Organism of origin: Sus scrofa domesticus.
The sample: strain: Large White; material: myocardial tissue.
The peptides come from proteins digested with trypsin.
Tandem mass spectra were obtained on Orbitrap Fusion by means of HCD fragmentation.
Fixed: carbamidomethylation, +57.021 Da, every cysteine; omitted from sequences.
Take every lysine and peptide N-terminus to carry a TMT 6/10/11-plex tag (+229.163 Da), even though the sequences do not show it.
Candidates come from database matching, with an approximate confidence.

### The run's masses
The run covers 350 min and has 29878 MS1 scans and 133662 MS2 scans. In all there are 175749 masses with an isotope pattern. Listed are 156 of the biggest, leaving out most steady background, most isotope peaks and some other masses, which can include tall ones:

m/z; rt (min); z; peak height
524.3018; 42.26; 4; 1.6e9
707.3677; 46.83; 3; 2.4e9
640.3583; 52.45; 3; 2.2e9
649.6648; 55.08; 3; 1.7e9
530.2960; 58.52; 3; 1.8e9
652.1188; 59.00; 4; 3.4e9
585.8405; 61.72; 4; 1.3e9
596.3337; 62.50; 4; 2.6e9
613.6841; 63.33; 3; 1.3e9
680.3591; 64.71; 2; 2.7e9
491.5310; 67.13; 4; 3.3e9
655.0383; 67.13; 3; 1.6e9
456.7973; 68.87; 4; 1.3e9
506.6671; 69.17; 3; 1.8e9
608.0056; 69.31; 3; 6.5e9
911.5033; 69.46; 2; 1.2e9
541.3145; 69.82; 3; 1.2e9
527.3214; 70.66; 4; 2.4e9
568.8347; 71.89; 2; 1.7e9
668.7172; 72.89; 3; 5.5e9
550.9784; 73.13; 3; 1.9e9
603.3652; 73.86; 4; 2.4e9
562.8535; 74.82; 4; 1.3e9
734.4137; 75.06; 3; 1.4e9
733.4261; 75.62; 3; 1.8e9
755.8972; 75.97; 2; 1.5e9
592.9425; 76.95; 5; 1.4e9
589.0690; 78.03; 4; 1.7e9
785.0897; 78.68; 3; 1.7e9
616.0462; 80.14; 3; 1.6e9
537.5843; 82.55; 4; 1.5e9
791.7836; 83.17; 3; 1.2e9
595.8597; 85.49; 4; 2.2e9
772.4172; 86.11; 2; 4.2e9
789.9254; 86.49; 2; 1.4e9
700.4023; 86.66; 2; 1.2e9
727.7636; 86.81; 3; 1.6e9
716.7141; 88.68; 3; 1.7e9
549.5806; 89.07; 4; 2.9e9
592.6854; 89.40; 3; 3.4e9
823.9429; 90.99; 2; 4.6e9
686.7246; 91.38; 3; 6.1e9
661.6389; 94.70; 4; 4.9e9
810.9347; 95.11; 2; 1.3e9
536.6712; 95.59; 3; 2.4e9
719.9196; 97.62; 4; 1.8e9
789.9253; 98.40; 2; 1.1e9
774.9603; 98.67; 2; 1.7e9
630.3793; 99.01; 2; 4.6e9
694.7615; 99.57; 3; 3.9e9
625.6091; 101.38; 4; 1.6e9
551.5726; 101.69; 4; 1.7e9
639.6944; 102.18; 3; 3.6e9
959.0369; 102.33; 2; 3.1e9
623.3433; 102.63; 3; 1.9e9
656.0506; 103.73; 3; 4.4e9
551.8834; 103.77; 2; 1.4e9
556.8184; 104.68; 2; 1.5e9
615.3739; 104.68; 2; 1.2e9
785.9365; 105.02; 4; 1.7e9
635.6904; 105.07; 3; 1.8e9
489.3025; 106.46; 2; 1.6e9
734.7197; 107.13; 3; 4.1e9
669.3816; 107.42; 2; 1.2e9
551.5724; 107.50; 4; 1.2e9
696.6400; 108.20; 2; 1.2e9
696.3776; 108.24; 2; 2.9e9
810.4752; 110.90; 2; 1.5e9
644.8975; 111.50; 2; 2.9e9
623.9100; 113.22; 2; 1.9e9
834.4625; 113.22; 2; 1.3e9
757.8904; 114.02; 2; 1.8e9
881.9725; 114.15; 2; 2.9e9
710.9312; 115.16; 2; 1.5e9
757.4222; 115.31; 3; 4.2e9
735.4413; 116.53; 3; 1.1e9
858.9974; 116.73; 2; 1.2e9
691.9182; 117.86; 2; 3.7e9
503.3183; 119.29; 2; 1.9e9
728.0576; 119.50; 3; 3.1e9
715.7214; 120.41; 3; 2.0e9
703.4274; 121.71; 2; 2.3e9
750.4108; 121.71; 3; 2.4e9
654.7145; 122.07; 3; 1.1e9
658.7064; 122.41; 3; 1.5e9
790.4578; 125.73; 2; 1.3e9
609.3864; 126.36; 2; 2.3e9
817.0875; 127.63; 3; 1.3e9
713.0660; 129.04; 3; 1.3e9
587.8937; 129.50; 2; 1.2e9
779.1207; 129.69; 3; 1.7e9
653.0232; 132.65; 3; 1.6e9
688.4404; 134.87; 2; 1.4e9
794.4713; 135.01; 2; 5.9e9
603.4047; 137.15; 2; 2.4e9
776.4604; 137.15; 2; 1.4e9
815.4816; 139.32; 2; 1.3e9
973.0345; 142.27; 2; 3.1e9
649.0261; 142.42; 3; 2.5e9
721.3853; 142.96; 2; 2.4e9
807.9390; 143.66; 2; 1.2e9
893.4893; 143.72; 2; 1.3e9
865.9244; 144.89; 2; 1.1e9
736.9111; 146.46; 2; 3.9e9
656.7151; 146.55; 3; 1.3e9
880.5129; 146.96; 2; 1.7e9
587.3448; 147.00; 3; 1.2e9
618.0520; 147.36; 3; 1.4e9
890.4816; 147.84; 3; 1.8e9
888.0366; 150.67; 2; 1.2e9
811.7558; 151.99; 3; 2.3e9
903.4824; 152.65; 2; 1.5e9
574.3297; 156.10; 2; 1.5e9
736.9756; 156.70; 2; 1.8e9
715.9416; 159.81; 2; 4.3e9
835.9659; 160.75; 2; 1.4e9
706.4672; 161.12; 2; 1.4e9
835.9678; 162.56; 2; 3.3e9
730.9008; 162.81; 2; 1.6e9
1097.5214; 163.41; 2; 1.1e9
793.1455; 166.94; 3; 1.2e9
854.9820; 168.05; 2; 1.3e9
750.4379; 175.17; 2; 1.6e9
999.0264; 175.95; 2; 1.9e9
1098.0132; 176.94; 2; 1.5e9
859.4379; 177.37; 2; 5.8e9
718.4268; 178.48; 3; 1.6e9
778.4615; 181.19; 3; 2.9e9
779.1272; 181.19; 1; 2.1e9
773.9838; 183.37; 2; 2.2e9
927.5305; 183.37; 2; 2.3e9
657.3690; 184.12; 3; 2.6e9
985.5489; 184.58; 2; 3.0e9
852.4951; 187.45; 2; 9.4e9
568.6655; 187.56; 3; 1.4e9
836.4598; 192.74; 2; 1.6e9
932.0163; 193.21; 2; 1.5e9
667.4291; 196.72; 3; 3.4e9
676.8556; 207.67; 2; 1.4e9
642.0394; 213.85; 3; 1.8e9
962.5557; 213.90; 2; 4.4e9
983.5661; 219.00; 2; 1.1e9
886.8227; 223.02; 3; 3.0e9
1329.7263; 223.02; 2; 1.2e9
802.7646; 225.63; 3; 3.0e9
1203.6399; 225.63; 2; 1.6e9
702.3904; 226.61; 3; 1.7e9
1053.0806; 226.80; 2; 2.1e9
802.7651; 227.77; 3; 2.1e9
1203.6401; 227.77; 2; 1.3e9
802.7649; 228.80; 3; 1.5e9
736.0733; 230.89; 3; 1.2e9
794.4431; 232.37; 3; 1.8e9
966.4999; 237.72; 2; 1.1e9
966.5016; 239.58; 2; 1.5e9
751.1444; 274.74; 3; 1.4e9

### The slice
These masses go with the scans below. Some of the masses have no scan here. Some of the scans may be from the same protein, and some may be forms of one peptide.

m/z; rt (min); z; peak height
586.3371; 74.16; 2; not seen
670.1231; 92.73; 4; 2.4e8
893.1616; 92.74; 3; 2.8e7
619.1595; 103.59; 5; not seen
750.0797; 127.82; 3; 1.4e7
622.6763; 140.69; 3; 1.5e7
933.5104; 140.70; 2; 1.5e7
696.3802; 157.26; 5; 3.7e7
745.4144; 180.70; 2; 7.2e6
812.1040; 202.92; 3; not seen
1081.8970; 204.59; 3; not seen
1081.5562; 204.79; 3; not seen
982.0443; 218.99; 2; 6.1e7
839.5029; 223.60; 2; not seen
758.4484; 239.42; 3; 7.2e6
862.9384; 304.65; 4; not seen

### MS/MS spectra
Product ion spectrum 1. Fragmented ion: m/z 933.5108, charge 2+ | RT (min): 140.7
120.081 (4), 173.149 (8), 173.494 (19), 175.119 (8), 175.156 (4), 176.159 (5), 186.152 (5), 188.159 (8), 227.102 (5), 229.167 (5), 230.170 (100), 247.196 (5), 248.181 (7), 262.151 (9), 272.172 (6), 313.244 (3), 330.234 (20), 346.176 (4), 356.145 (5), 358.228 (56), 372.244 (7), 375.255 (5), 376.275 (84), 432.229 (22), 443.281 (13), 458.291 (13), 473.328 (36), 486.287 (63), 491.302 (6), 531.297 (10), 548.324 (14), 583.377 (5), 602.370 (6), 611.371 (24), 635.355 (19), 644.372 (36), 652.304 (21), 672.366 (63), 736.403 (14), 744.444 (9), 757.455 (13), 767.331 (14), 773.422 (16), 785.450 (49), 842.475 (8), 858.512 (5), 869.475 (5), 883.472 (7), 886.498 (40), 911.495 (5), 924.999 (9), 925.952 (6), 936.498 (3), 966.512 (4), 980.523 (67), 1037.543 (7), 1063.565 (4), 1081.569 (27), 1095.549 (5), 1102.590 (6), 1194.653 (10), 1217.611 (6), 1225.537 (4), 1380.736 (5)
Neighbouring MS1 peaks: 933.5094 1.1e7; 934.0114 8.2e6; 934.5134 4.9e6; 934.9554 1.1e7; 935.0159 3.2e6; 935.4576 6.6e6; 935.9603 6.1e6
Best match: QQWITPFTSGDK
Probability: 99%
Other possibilities: none close
Assigned peaks:
120.081 F immonium
230.170 tag ion
330.234 a1
346.176 internal TPF
358.228 b1
376.275 y1
458.291 a2
486.287 b2
491.302 y2
531.297 y3-NH3
548.324 y3
635.355 y4
644.372 a3
672.366 b3
736.403 y5
757.455 a4
785.450 b4
869.475 b5-NH3
883.472 y6
886.498 b5
924.999 precursor-NH3(2+)
980.523 y7
1063.565 y8-H2O
1081.569 y8
1194.653 y9
1380.736 y10
Probable co-eluting peptide: AAAPAPEEELDECEQALAAEPK [z=3] - b2 372.244, b3 443.281, y2 473.328, y3 602.370, b5 611.371, y5 744.444, b8 966.512, b9 1095.549

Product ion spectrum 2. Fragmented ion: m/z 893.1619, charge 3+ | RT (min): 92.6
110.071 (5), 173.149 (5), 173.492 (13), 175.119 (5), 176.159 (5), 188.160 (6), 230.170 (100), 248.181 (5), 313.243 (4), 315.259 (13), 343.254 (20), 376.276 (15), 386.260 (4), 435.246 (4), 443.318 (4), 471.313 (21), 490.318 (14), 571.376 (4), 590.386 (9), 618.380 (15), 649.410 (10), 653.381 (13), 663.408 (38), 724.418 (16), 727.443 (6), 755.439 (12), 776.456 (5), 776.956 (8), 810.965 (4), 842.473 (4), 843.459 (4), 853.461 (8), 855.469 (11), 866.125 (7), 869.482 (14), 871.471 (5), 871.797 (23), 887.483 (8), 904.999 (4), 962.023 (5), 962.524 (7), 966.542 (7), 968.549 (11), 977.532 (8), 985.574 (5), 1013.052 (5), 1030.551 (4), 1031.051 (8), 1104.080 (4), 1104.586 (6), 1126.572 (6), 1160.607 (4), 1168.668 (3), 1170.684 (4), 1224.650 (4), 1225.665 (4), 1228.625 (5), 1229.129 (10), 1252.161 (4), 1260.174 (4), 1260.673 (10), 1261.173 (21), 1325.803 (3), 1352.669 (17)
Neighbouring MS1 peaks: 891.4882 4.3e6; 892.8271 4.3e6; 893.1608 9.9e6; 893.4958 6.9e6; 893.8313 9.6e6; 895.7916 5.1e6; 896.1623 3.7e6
Best match: LQFHNVKPECLEAYNK
Probability: 99%
Other possibilities: none close
Assigned peaks:
110.071 H immonium
230.170 tag ion
315.259 a1
343.254 b1
376.276 y1
435.246 b5(2+)
443.318 a2
471.313 b2
490.318 y2
571.376 internal NVK
590.386 a3
618.380 b3
653.381 y3
663.408 b7(2+)
724.418 y4
727.443 a4
755.439 b4
776.456 b9(2+)
776.956 b9(2+) isotope
853.461 y5
855.469 y10(2+)
869.482 b5
887.483 precursor-NH3(3+)
904.999 y11(2+)
962.023 y12(2+)
962.524 y12(2+) isotope
966.542 y6
968.549 b6
977.532 b12(2+)
1013.052 b13(2+)
1030.551 y13(2+)
1031.051 y13(2+) isotope
1104.080 y14(2+)
1104.586 y14(2+) isotope
1126.572 y7
1325.803 b7
1352.669 y9

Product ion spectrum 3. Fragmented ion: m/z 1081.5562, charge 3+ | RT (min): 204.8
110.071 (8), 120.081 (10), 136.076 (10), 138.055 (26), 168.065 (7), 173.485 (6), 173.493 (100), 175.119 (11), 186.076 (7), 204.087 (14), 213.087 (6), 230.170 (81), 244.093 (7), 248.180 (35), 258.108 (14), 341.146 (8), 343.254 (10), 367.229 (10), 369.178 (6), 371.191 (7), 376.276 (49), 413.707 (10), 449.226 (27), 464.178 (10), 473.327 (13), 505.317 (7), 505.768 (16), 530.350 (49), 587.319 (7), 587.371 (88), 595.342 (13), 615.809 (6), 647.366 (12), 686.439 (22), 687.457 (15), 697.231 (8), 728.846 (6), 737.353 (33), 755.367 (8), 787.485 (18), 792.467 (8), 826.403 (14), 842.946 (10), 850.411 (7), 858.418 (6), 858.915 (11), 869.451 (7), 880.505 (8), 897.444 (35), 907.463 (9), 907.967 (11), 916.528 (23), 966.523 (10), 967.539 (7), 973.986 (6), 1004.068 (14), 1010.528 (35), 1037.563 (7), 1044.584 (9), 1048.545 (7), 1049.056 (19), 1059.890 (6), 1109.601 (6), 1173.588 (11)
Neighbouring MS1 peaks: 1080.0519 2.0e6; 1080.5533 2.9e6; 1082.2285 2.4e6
Best match: HIDCAAIYGNELEIGEALQETVGPGK
Probability: 90%
Other possibilities: none close
Assigned peaks:
110.071 H immonium
136.076 Y immonium
230.170 tag ion
244.093 internal NE
258.108 internal QE
367.229 b1
371.191 internal LQE
376.276 y1
413.707 b5(2+)
449.226 b6(2+)
464.178 internal YGNE
505.768 b7(2+)
530.350 y3
587.371 y4
595.342 b3
615.809 b9(2+)
686.439 y5
728.846 b11-NH3(2+)
737.353 b11(2+)
755.367 b4
787.485 y6
826.403 b5
858.418 b13(2+)
858.915 b13(2+) isotope
869.451 a6
897.444 b6
916.528 y7
1010.528 b7
1044.584 y8
1173.588 b8

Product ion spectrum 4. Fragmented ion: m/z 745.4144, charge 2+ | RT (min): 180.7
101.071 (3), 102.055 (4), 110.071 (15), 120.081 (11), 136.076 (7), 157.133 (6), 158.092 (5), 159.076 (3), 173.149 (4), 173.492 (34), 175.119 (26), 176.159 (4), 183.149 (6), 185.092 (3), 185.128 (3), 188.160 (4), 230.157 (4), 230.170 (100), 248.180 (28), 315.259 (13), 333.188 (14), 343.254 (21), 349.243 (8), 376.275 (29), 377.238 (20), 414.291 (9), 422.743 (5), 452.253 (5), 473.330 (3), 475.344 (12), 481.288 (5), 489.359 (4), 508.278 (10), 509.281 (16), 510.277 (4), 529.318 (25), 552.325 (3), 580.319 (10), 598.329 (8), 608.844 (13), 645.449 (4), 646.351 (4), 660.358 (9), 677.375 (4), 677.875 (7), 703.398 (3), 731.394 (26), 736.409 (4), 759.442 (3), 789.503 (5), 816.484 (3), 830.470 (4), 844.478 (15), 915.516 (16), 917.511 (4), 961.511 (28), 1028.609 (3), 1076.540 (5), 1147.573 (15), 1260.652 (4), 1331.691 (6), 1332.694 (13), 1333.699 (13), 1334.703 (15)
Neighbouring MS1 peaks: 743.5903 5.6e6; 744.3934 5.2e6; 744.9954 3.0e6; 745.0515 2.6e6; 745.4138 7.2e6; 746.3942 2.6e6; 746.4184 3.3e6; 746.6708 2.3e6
Best match: LADMALALESAR
Probability: 99%
Other possibilities: none close
Assigned peaks:
102.055 E immonium
158.092 y1-NH3
175.119 y1
230.170 tag ion
315.259 a1
333.188 y3
343.254 b1
414.291 b2
529.318 b3
646.351 y6
660.358 b4
703.398 a5
731.394 b5
736.409 precursor-H2O(2+)
759.442 y7
816.484 a6
830.470 y8
844.478 b6
915.516 b7
961.511 y9
1028.609 b8
1076.540 y10
1147.573 y11

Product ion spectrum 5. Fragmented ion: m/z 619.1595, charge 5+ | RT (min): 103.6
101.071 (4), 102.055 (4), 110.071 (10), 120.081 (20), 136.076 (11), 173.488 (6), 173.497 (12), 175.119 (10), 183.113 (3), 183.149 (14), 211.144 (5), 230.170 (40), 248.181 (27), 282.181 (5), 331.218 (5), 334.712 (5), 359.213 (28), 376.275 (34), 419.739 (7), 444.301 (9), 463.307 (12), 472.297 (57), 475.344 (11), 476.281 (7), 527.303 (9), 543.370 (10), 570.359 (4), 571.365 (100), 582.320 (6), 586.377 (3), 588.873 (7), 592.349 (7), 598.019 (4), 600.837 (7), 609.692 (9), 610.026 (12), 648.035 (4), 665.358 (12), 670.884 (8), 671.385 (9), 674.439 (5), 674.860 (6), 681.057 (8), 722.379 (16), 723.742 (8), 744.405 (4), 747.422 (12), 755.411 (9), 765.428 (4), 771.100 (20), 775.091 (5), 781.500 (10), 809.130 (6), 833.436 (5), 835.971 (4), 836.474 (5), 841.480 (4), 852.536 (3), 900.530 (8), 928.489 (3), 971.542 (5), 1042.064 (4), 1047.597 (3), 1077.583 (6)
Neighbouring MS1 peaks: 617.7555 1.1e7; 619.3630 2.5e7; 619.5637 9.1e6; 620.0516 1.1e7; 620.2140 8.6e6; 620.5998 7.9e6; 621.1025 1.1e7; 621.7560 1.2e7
Best match: ELVPIAAQVDKEHRFPEAQVK
Probability: 90%
Other possibilities: none close
Assigned peaks:
101.071 Q immonium
102.055 E immonium
110.071 H immonium
120.081 F immonium
183.149 internal PI-CO
211.144 internal PI
230.170 tag ion
282.181 internal PIA
331.218 a1
359.213 b1
376.275 y1
444.301 a2
472.297 b2
475.344 y2
543.370 a3
571.365 b3
586.377 y3-NH3
609.692 y11(3+)
610.026 y11(3+) isotope
648.035 y12(3+)
670.884 y9(2+)
671.385 y9(2+) isotope
674.439 y4
681.057 y13(3+)
723.742 y14(3+)
747.422 y15(3+)
771.100 y16(3+)
781.500 b5
852.536 b6
900.530 y6
971.542 y12(2+)
1047.597 y7

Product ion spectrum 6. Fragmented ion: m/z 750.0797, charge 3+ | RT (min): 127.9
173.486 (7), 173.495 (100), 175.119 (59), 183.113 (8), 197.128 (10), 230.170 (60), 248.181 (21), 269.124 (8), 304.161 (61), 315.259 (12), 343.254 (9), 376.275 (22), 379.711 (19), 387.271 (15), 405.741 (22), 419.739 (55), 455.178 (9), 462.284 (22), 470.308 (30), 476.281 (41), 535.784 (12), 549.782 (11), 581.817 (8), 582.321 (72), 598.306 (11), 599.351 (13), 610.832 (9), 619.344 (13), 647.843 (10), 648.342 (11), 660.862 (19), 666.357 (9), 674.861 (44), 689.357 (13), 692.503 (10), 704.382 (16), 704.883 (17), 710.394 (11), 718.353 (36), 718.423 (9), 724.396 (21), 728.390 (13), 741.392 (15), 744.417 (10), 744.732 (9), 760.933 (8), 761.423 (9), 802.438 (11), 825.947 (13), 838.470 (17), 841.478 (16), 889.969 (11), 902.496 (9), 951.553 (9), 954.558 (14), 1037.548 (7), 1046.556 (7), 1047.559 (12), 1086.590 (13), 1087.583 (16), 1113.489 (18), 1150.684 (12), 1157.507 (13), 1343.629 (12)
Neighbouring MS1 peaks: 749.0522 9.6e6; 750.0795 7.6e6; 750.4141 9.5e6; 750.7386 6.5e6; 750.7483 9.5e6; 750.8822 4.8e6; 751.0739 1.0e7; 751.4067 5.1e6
Best match: AWRDPNEPVLLEEPVVR
Probability: 99%
Other possibilities: none close
Assigned peaks:
175.119 y1
230.170 tag ion
379.711 b4(2+)
470.308 y4
549.782 b7(2+)
582.321 y5-NH3
598.306 b8(2+)
599.351 y5
647.843 b9(2+)
648.342 b9(2+) isotope
704.382 b10(2+)
704.883 b10(2+) isotope
728.390 y6
741.392 b4-NH3
841.478 y7
889.969 b13(2+)
954.558 y8
1150.684 y10

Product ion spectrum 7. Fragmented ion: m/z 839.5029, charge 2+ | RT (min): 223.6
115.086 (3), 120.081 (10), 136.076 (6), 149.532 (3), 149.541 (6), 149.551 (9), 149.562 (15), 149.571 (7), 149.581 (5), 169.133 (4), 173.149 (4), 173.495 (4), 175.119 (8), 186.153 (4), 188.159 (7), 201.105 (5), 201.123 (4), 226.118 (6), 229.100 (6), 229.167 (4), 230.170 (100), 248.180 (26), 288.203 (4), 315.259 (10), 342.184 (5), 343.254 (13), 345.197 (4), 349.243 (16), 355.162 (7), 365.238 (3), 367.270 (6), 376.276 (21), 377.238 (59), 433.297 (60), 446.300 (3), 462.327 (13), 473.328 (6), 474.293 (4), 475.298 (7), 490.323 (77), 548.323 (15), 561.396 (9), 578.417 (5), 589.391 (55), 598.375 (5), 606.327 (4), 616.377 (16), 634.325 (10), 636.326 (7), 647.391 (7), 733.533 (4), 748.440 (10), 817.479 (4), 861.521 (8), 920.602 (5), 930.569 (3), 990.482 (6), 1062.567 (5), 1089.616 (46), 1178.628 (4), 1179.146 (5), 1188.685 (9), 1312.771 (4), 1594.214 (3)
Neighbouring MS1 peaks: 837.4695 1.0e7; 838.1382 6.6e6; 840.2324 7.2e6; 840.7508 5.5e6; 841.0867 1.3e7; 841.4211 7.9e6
Best match: FIVPMLTVDGK
Probability: 99%
Other possibilities: none close
Assigned peaks:
120.081 F immonium
201.105 internal PM-CO
201.123 internal TV
229.100 internal PM
230.170 tag ion
342.184 internal PML
349.243 a1
376.276 y1
377.238 b1
433.297 y2
462.327 a2
490.323 b2
548.323 y3
561.396 a3
589.391 b3
647.391 y4
748.440 y5
817.479 b5
861.521 y6
930.569 b6
1089.616 y8
1188.685 y9

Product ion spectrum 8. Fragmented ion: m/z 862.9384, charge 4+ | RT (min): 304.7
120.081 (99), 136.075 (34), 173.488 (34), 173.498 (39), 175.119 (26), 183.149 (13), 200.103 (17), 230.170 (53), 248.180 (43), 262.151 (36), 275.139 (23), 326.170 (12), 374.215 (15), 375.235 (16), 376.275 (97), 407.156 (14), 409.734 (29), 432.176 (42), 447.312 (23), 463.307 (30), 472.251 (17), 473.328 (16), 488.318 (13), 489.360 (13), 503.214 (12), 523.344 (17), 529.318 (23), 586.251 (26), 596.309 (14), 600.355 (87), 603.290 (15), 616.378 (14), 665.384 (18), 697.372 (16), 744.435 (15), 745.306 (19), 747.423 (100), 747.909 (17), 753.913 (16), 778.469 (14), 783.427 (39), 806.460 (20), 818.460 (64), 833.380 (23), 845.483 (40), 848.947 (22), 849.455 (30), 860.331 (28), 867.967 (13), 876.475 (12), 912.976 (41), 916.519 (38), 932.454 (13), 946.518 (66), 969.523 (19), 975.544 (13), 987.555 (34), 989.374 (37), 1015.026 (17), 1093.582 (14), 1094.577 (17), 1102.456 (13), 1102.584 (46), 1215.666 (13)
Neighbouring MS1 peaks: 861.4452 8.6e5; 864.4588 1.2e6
Best match: LAASEAATAITHQAMQILGGMGYVTEMPAER isolated at M+1
Probability: 90%
Other possibilities: none close
Assigned peaks:
136.075 Y immonium
175.119 y1
230.170 tag ion
472.251 y4
603.290 y5
747.909 b13(2+)
783.427 b14(2+)
833.380 y7
848.947 b15(2+)
849.455 b15(2+) isotope
912.976 b16(2+)
932.454 y8
969.523 b17(2+)

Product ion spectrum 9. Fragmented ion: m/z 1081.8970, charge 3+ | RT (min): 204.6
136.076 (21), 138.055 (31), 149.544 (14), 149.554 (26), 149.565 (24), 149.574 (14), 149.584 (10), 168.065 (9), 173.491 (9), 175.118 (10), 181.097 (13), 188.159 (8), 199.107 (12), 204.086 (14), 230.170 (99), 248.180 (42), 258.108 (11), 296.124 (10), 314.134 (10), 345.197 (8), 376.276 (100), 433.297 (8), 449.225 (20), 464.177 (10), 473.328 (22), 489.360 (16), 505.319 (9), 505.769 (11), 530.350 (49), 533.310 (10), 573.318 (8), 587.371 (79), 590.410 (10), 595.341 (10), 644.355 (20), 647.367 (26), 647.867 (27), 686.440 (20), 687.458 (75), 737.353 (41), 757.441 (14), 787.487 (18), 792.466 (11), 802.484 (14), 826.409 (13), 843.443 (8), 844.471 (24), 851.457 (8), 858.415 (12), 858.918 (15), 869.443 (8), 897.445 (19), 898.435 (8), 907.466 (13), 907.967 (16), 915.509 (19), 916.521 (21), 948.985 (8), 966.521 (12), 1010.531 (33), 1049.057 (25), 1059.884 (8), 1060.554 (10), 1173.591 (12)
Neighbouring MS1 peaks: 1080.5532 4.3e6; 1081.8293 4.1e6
Best match: HIDCAAIYGNELEIGEALQETVGPGK isolated at M+1
Probability: 99%
Other possibilities: none close
Assigned peaks:
136.076 Y immonium
230.170 tag ion
258.108 internal GEA
376.276 y1
433.297 y2
449.225 b6(2+)
464.177 internal YGNE
505.769 b7(2+)
530.350 y3
587.371 y4
595.341 b3
686.440 y5
737.353 b11(2+)
787.487 y6
826.409 b5
858.415 b13(2+)
858.918 b13(2+) isotope
897.445 b6
1010.531 b7
1173.591 b8

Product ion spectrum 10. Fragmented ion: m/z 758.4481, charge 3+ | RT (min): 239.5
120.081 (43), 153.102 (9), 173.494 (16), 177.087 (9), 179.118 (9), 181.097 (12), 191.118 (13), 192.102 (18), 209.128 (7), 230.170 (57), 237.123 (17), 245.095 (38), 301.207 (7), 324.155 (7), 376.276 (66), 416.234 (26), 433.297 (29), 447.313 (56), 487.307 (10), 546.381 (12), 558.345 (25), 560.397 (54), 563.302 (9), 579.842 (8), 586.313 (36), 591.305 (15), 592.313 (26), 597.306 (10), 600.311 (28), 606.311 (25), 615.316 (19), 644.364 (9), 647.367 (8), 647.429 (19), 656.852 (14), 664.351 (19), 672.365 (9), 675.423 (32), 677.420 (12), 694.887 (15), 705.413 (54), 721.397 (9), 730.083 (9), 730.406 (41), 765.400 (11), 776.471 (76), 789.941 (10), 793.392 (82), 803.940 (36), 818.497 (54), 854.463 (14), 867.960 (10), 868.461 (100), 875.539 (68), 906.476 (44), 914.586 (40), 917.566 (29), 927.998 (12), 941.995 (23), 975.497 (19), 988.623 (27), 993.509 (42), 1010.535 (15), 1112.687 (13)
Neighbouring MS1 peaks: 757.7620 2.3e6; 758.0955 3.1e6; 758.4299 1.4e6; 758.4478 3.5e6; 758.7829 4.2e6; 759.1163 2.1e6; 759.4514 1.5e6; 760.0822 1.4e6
Best match: GISAFLVPM(+15.99)PTPGLTLGK
Probability: 99%
Other possibilities: none close
Assigned peaks:
120.081 F immonium
230.170 tag ion
376.276 y1
433.297 y2
487.307 b3
546.381 y3
558.345 b4
647.429 y4
677.420 a5
705.413 b5
818.497 b6
914.586 y7
917.566 b7
1112.687 y9

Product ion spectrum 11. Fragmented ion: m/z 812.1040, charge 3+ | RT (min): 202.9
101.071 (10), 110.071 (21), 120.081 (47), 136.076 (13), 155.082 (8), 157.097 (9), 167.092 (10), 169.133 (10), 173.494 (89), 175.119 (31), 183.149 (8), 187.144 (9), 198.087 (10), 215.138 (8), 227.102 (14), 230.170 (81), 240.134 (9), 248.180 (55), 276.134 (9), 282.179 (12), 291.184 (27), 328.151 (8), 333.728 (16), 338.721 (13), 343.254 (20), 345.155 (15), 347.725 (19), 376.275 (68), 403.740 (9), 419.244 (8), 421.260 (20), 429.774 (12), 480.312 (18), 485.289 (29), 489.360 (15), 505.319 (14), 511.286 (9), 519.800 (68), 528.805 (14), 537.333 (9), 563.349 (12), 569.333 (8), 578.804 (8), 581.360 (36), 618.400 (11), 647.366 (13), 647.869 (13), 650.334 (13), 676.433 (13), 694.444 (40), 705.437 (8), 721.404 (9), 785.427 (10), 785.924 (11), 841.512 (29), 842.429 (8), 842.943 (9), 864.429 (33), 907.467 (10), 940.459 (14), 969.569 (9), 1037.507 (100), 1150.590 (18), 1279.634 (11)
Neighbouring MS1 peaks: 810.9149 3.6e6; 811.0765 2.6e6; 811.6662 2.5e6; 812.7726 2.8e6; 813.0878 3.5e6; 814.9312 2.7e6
Best match: LHTIFQSVELPETYQMLR
Probability: 99%
Other possibilities: none close
Assigned peaks:
101.071 Q immonium
110.071 H immonium
120.081 F immonium
136.076 Y immonium
175.119 y1
187.144 internal TI-CO
215.138 internal TI
227.102 internal PE
230.170 tag ion
276.134 internal FQ
282.179 b3-H2O(2+)
291.184 b3(2+)
328.151 internal PET
338.721 b4-H2O(2+)
343.254 b1
347.725 b4(2+)
419.244 y3
421.260 b5(2+)
480.312 b2
485.289 b6(2+)
519.800 b7-H2O(2+)
528.805 b7(2+)
563.349 b3-H2O
569.333 b8-H2O(2+)
581.360 b3
676.433 b4-H2O
694.444 b4
841.512 b5
940.459 y7
969.569 b6
1037.507 y8
1150.590 y9
1279.634 y10

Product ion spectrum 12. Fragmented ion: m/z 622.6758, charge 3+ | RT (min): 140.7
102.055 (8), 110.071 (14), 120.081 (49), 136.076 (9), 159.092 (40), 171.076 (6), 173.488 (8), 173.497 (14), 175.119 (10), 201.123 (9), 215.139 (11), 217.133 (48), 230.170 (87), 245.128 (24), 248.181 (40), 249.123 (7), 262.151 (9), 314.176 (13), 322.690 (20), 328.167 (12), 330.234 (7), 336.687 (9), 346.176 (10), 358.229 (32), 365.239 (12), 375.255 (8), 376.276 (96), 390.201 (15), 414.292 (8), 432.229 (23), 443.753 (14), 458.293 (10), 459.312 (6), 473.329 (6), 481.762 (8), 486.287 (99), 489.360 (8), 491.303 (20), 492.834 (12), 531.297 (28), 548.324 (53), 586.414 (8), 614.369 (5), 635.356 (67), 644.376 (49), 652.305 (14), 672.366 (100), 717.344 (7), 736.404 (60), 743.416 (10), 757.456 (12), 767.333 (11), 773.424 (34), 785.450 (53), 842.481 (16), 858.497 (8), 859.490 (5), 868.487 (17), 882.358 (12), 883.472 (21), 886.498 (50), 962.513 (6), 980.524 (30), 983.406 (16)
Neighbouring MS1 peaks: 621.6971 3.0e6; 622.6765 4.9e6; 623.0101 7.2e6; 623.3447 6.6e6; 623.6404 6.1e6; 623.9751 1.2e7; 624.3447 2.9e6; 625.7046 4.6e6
Same neutral mass as scan 1, in a different charge state and at about the same time. Recurring here: that scan's b5, y1, y2, y3, y4, y5, y6 and y7.
Best match: QQWITPFTSGDK
Probability: 99%
Other possibilities: none close
Assigned peaks:
120.081 F immonium
159.092 W immonium
215.139 internal IT
217.133 internal PF-CO
230.170 tag ion
245.128 internal PF
249.123 internal FT
328.167 internal TPF-H2O
330.234 a1
346.176 internal TPF
358.229 b1
376.276 y1
458.293 a2
481.762 y7-H2O(2+)
486.287 b2
491.303 y2
531.297 y3-NH3
548.324 y3
635.356 y4
644.376 a3
672.366 b3
736.404 y5
757.456 a4
785.450 b4
858.497 a5
868.487 b5-H2O
883.472 y6
886.498 b5
962.513 y7-H2O
980.524 y7

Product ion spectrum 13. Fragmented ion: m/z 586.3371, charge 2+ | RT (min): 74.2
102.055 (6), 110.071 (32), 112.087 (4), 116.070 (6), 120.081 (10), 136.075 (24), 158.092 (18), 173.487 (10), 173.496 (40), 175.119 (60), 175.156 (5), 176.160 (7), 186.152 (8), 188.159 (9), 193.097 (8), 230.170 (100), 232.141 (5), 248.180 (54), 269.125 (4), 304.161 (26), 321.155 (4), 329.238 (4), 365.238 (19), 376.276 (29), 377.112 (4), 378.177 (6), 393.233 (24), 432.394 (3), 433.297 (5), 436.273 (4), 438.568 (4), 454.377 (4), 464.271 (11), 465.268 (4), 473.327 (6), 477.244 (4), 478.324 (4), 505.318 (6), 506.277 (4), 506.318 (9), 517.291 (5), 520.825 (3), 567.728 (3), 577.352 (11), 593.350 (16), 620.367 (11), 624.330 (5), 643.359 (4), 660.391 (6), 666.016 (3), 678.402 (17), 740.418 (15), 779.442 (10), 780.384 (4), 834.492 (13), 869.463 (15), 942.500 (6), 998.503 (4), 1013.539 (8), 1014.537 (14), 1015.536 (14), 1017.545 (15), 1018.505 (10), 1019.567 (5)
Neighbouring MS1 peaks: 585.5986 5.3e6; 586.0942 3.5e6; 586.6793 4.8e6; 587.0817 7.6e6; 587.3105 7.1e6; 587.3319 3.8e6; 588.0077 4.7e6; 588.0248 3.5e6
Best match: YALTVGYR
Probability: 99%
Other possibilities: none close
Assigned peaks:
112.087 R-NH3 immonium
136.075 Y immonium
158.092 y1-NH3
175.119 y1
230.170 tag ion
321.155 y2-NH3
365.238 a1
378.177 y3-NH3
393.233 b1
436.273 a2
464.271 b2
477.244 y4-NH3
577.352 b3
660.391 b4-H2O
678.402 b4
779.442 y7
834.492 b6
Probable co-eluting peptide: YISFEER [z=2] - y2 304.161, b2 506.318, b3 593.350, b4 740.418, y6 780.384, b5 869.463, b6 998.503

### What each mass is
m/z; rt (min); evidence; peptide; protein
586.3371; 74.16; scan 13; YALTVGYR; AKR1A1
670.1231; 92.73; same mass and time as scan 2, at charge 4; LQFHNVKPECLEAYNK; NIPSNAP2
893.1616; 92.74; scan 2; LQFHNVKPECLEAYNK; NIPSNAP2
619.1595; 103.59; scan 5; ELVPIAAQVDKEHRFPEAQVK; ACADS
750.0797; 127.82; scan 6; AWRDPNEPVLLEEPVVR; a variant or close relative of AKR1A1
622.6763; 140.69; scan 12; QQWITPFTSGDK; ACADS
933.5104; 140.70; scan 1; QQWITPFTSGDK; ACADS
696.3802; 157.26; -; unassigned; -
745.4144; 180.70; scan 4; LADMALALESAR; ACADS
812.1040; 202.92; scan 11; LHTIFQSVELPETYQMLR; ACADS
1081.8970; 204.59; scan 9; HIDCAAIYGNELEIGEALQETVGPGK isolated at M+1; AKR1A1
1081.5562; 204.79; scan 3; HIDCAAIYGNELEIGEALQETVGPGK; AKR1A1
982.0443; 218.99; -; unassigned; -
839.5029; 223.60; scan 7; FIVPMLTVDGK; AKR1A1
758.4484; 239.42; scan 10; GISAFLVPM(+15.99)PTPGLTLGK; a variant or close relative of ACADS
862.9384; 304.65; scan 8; LAASEAATAITHQAMQILGGMGYVTEMPAER isolated at M+1; a variant or close relative of ACADS

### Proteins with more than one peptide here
- Scans 1, 4, 5, 8, 10, 11 and 12: 6 peptides of Short-chain specific acyl-CoA dehydrogenase, mitochondrial (ACADS, P79273) or of its close relatives.
- Scans 3, 6, 7, 9 and 13: 4 peptides of Aldo-keto reductase family 1 member A1 (AKR1A1, P50578) or of its close relatives.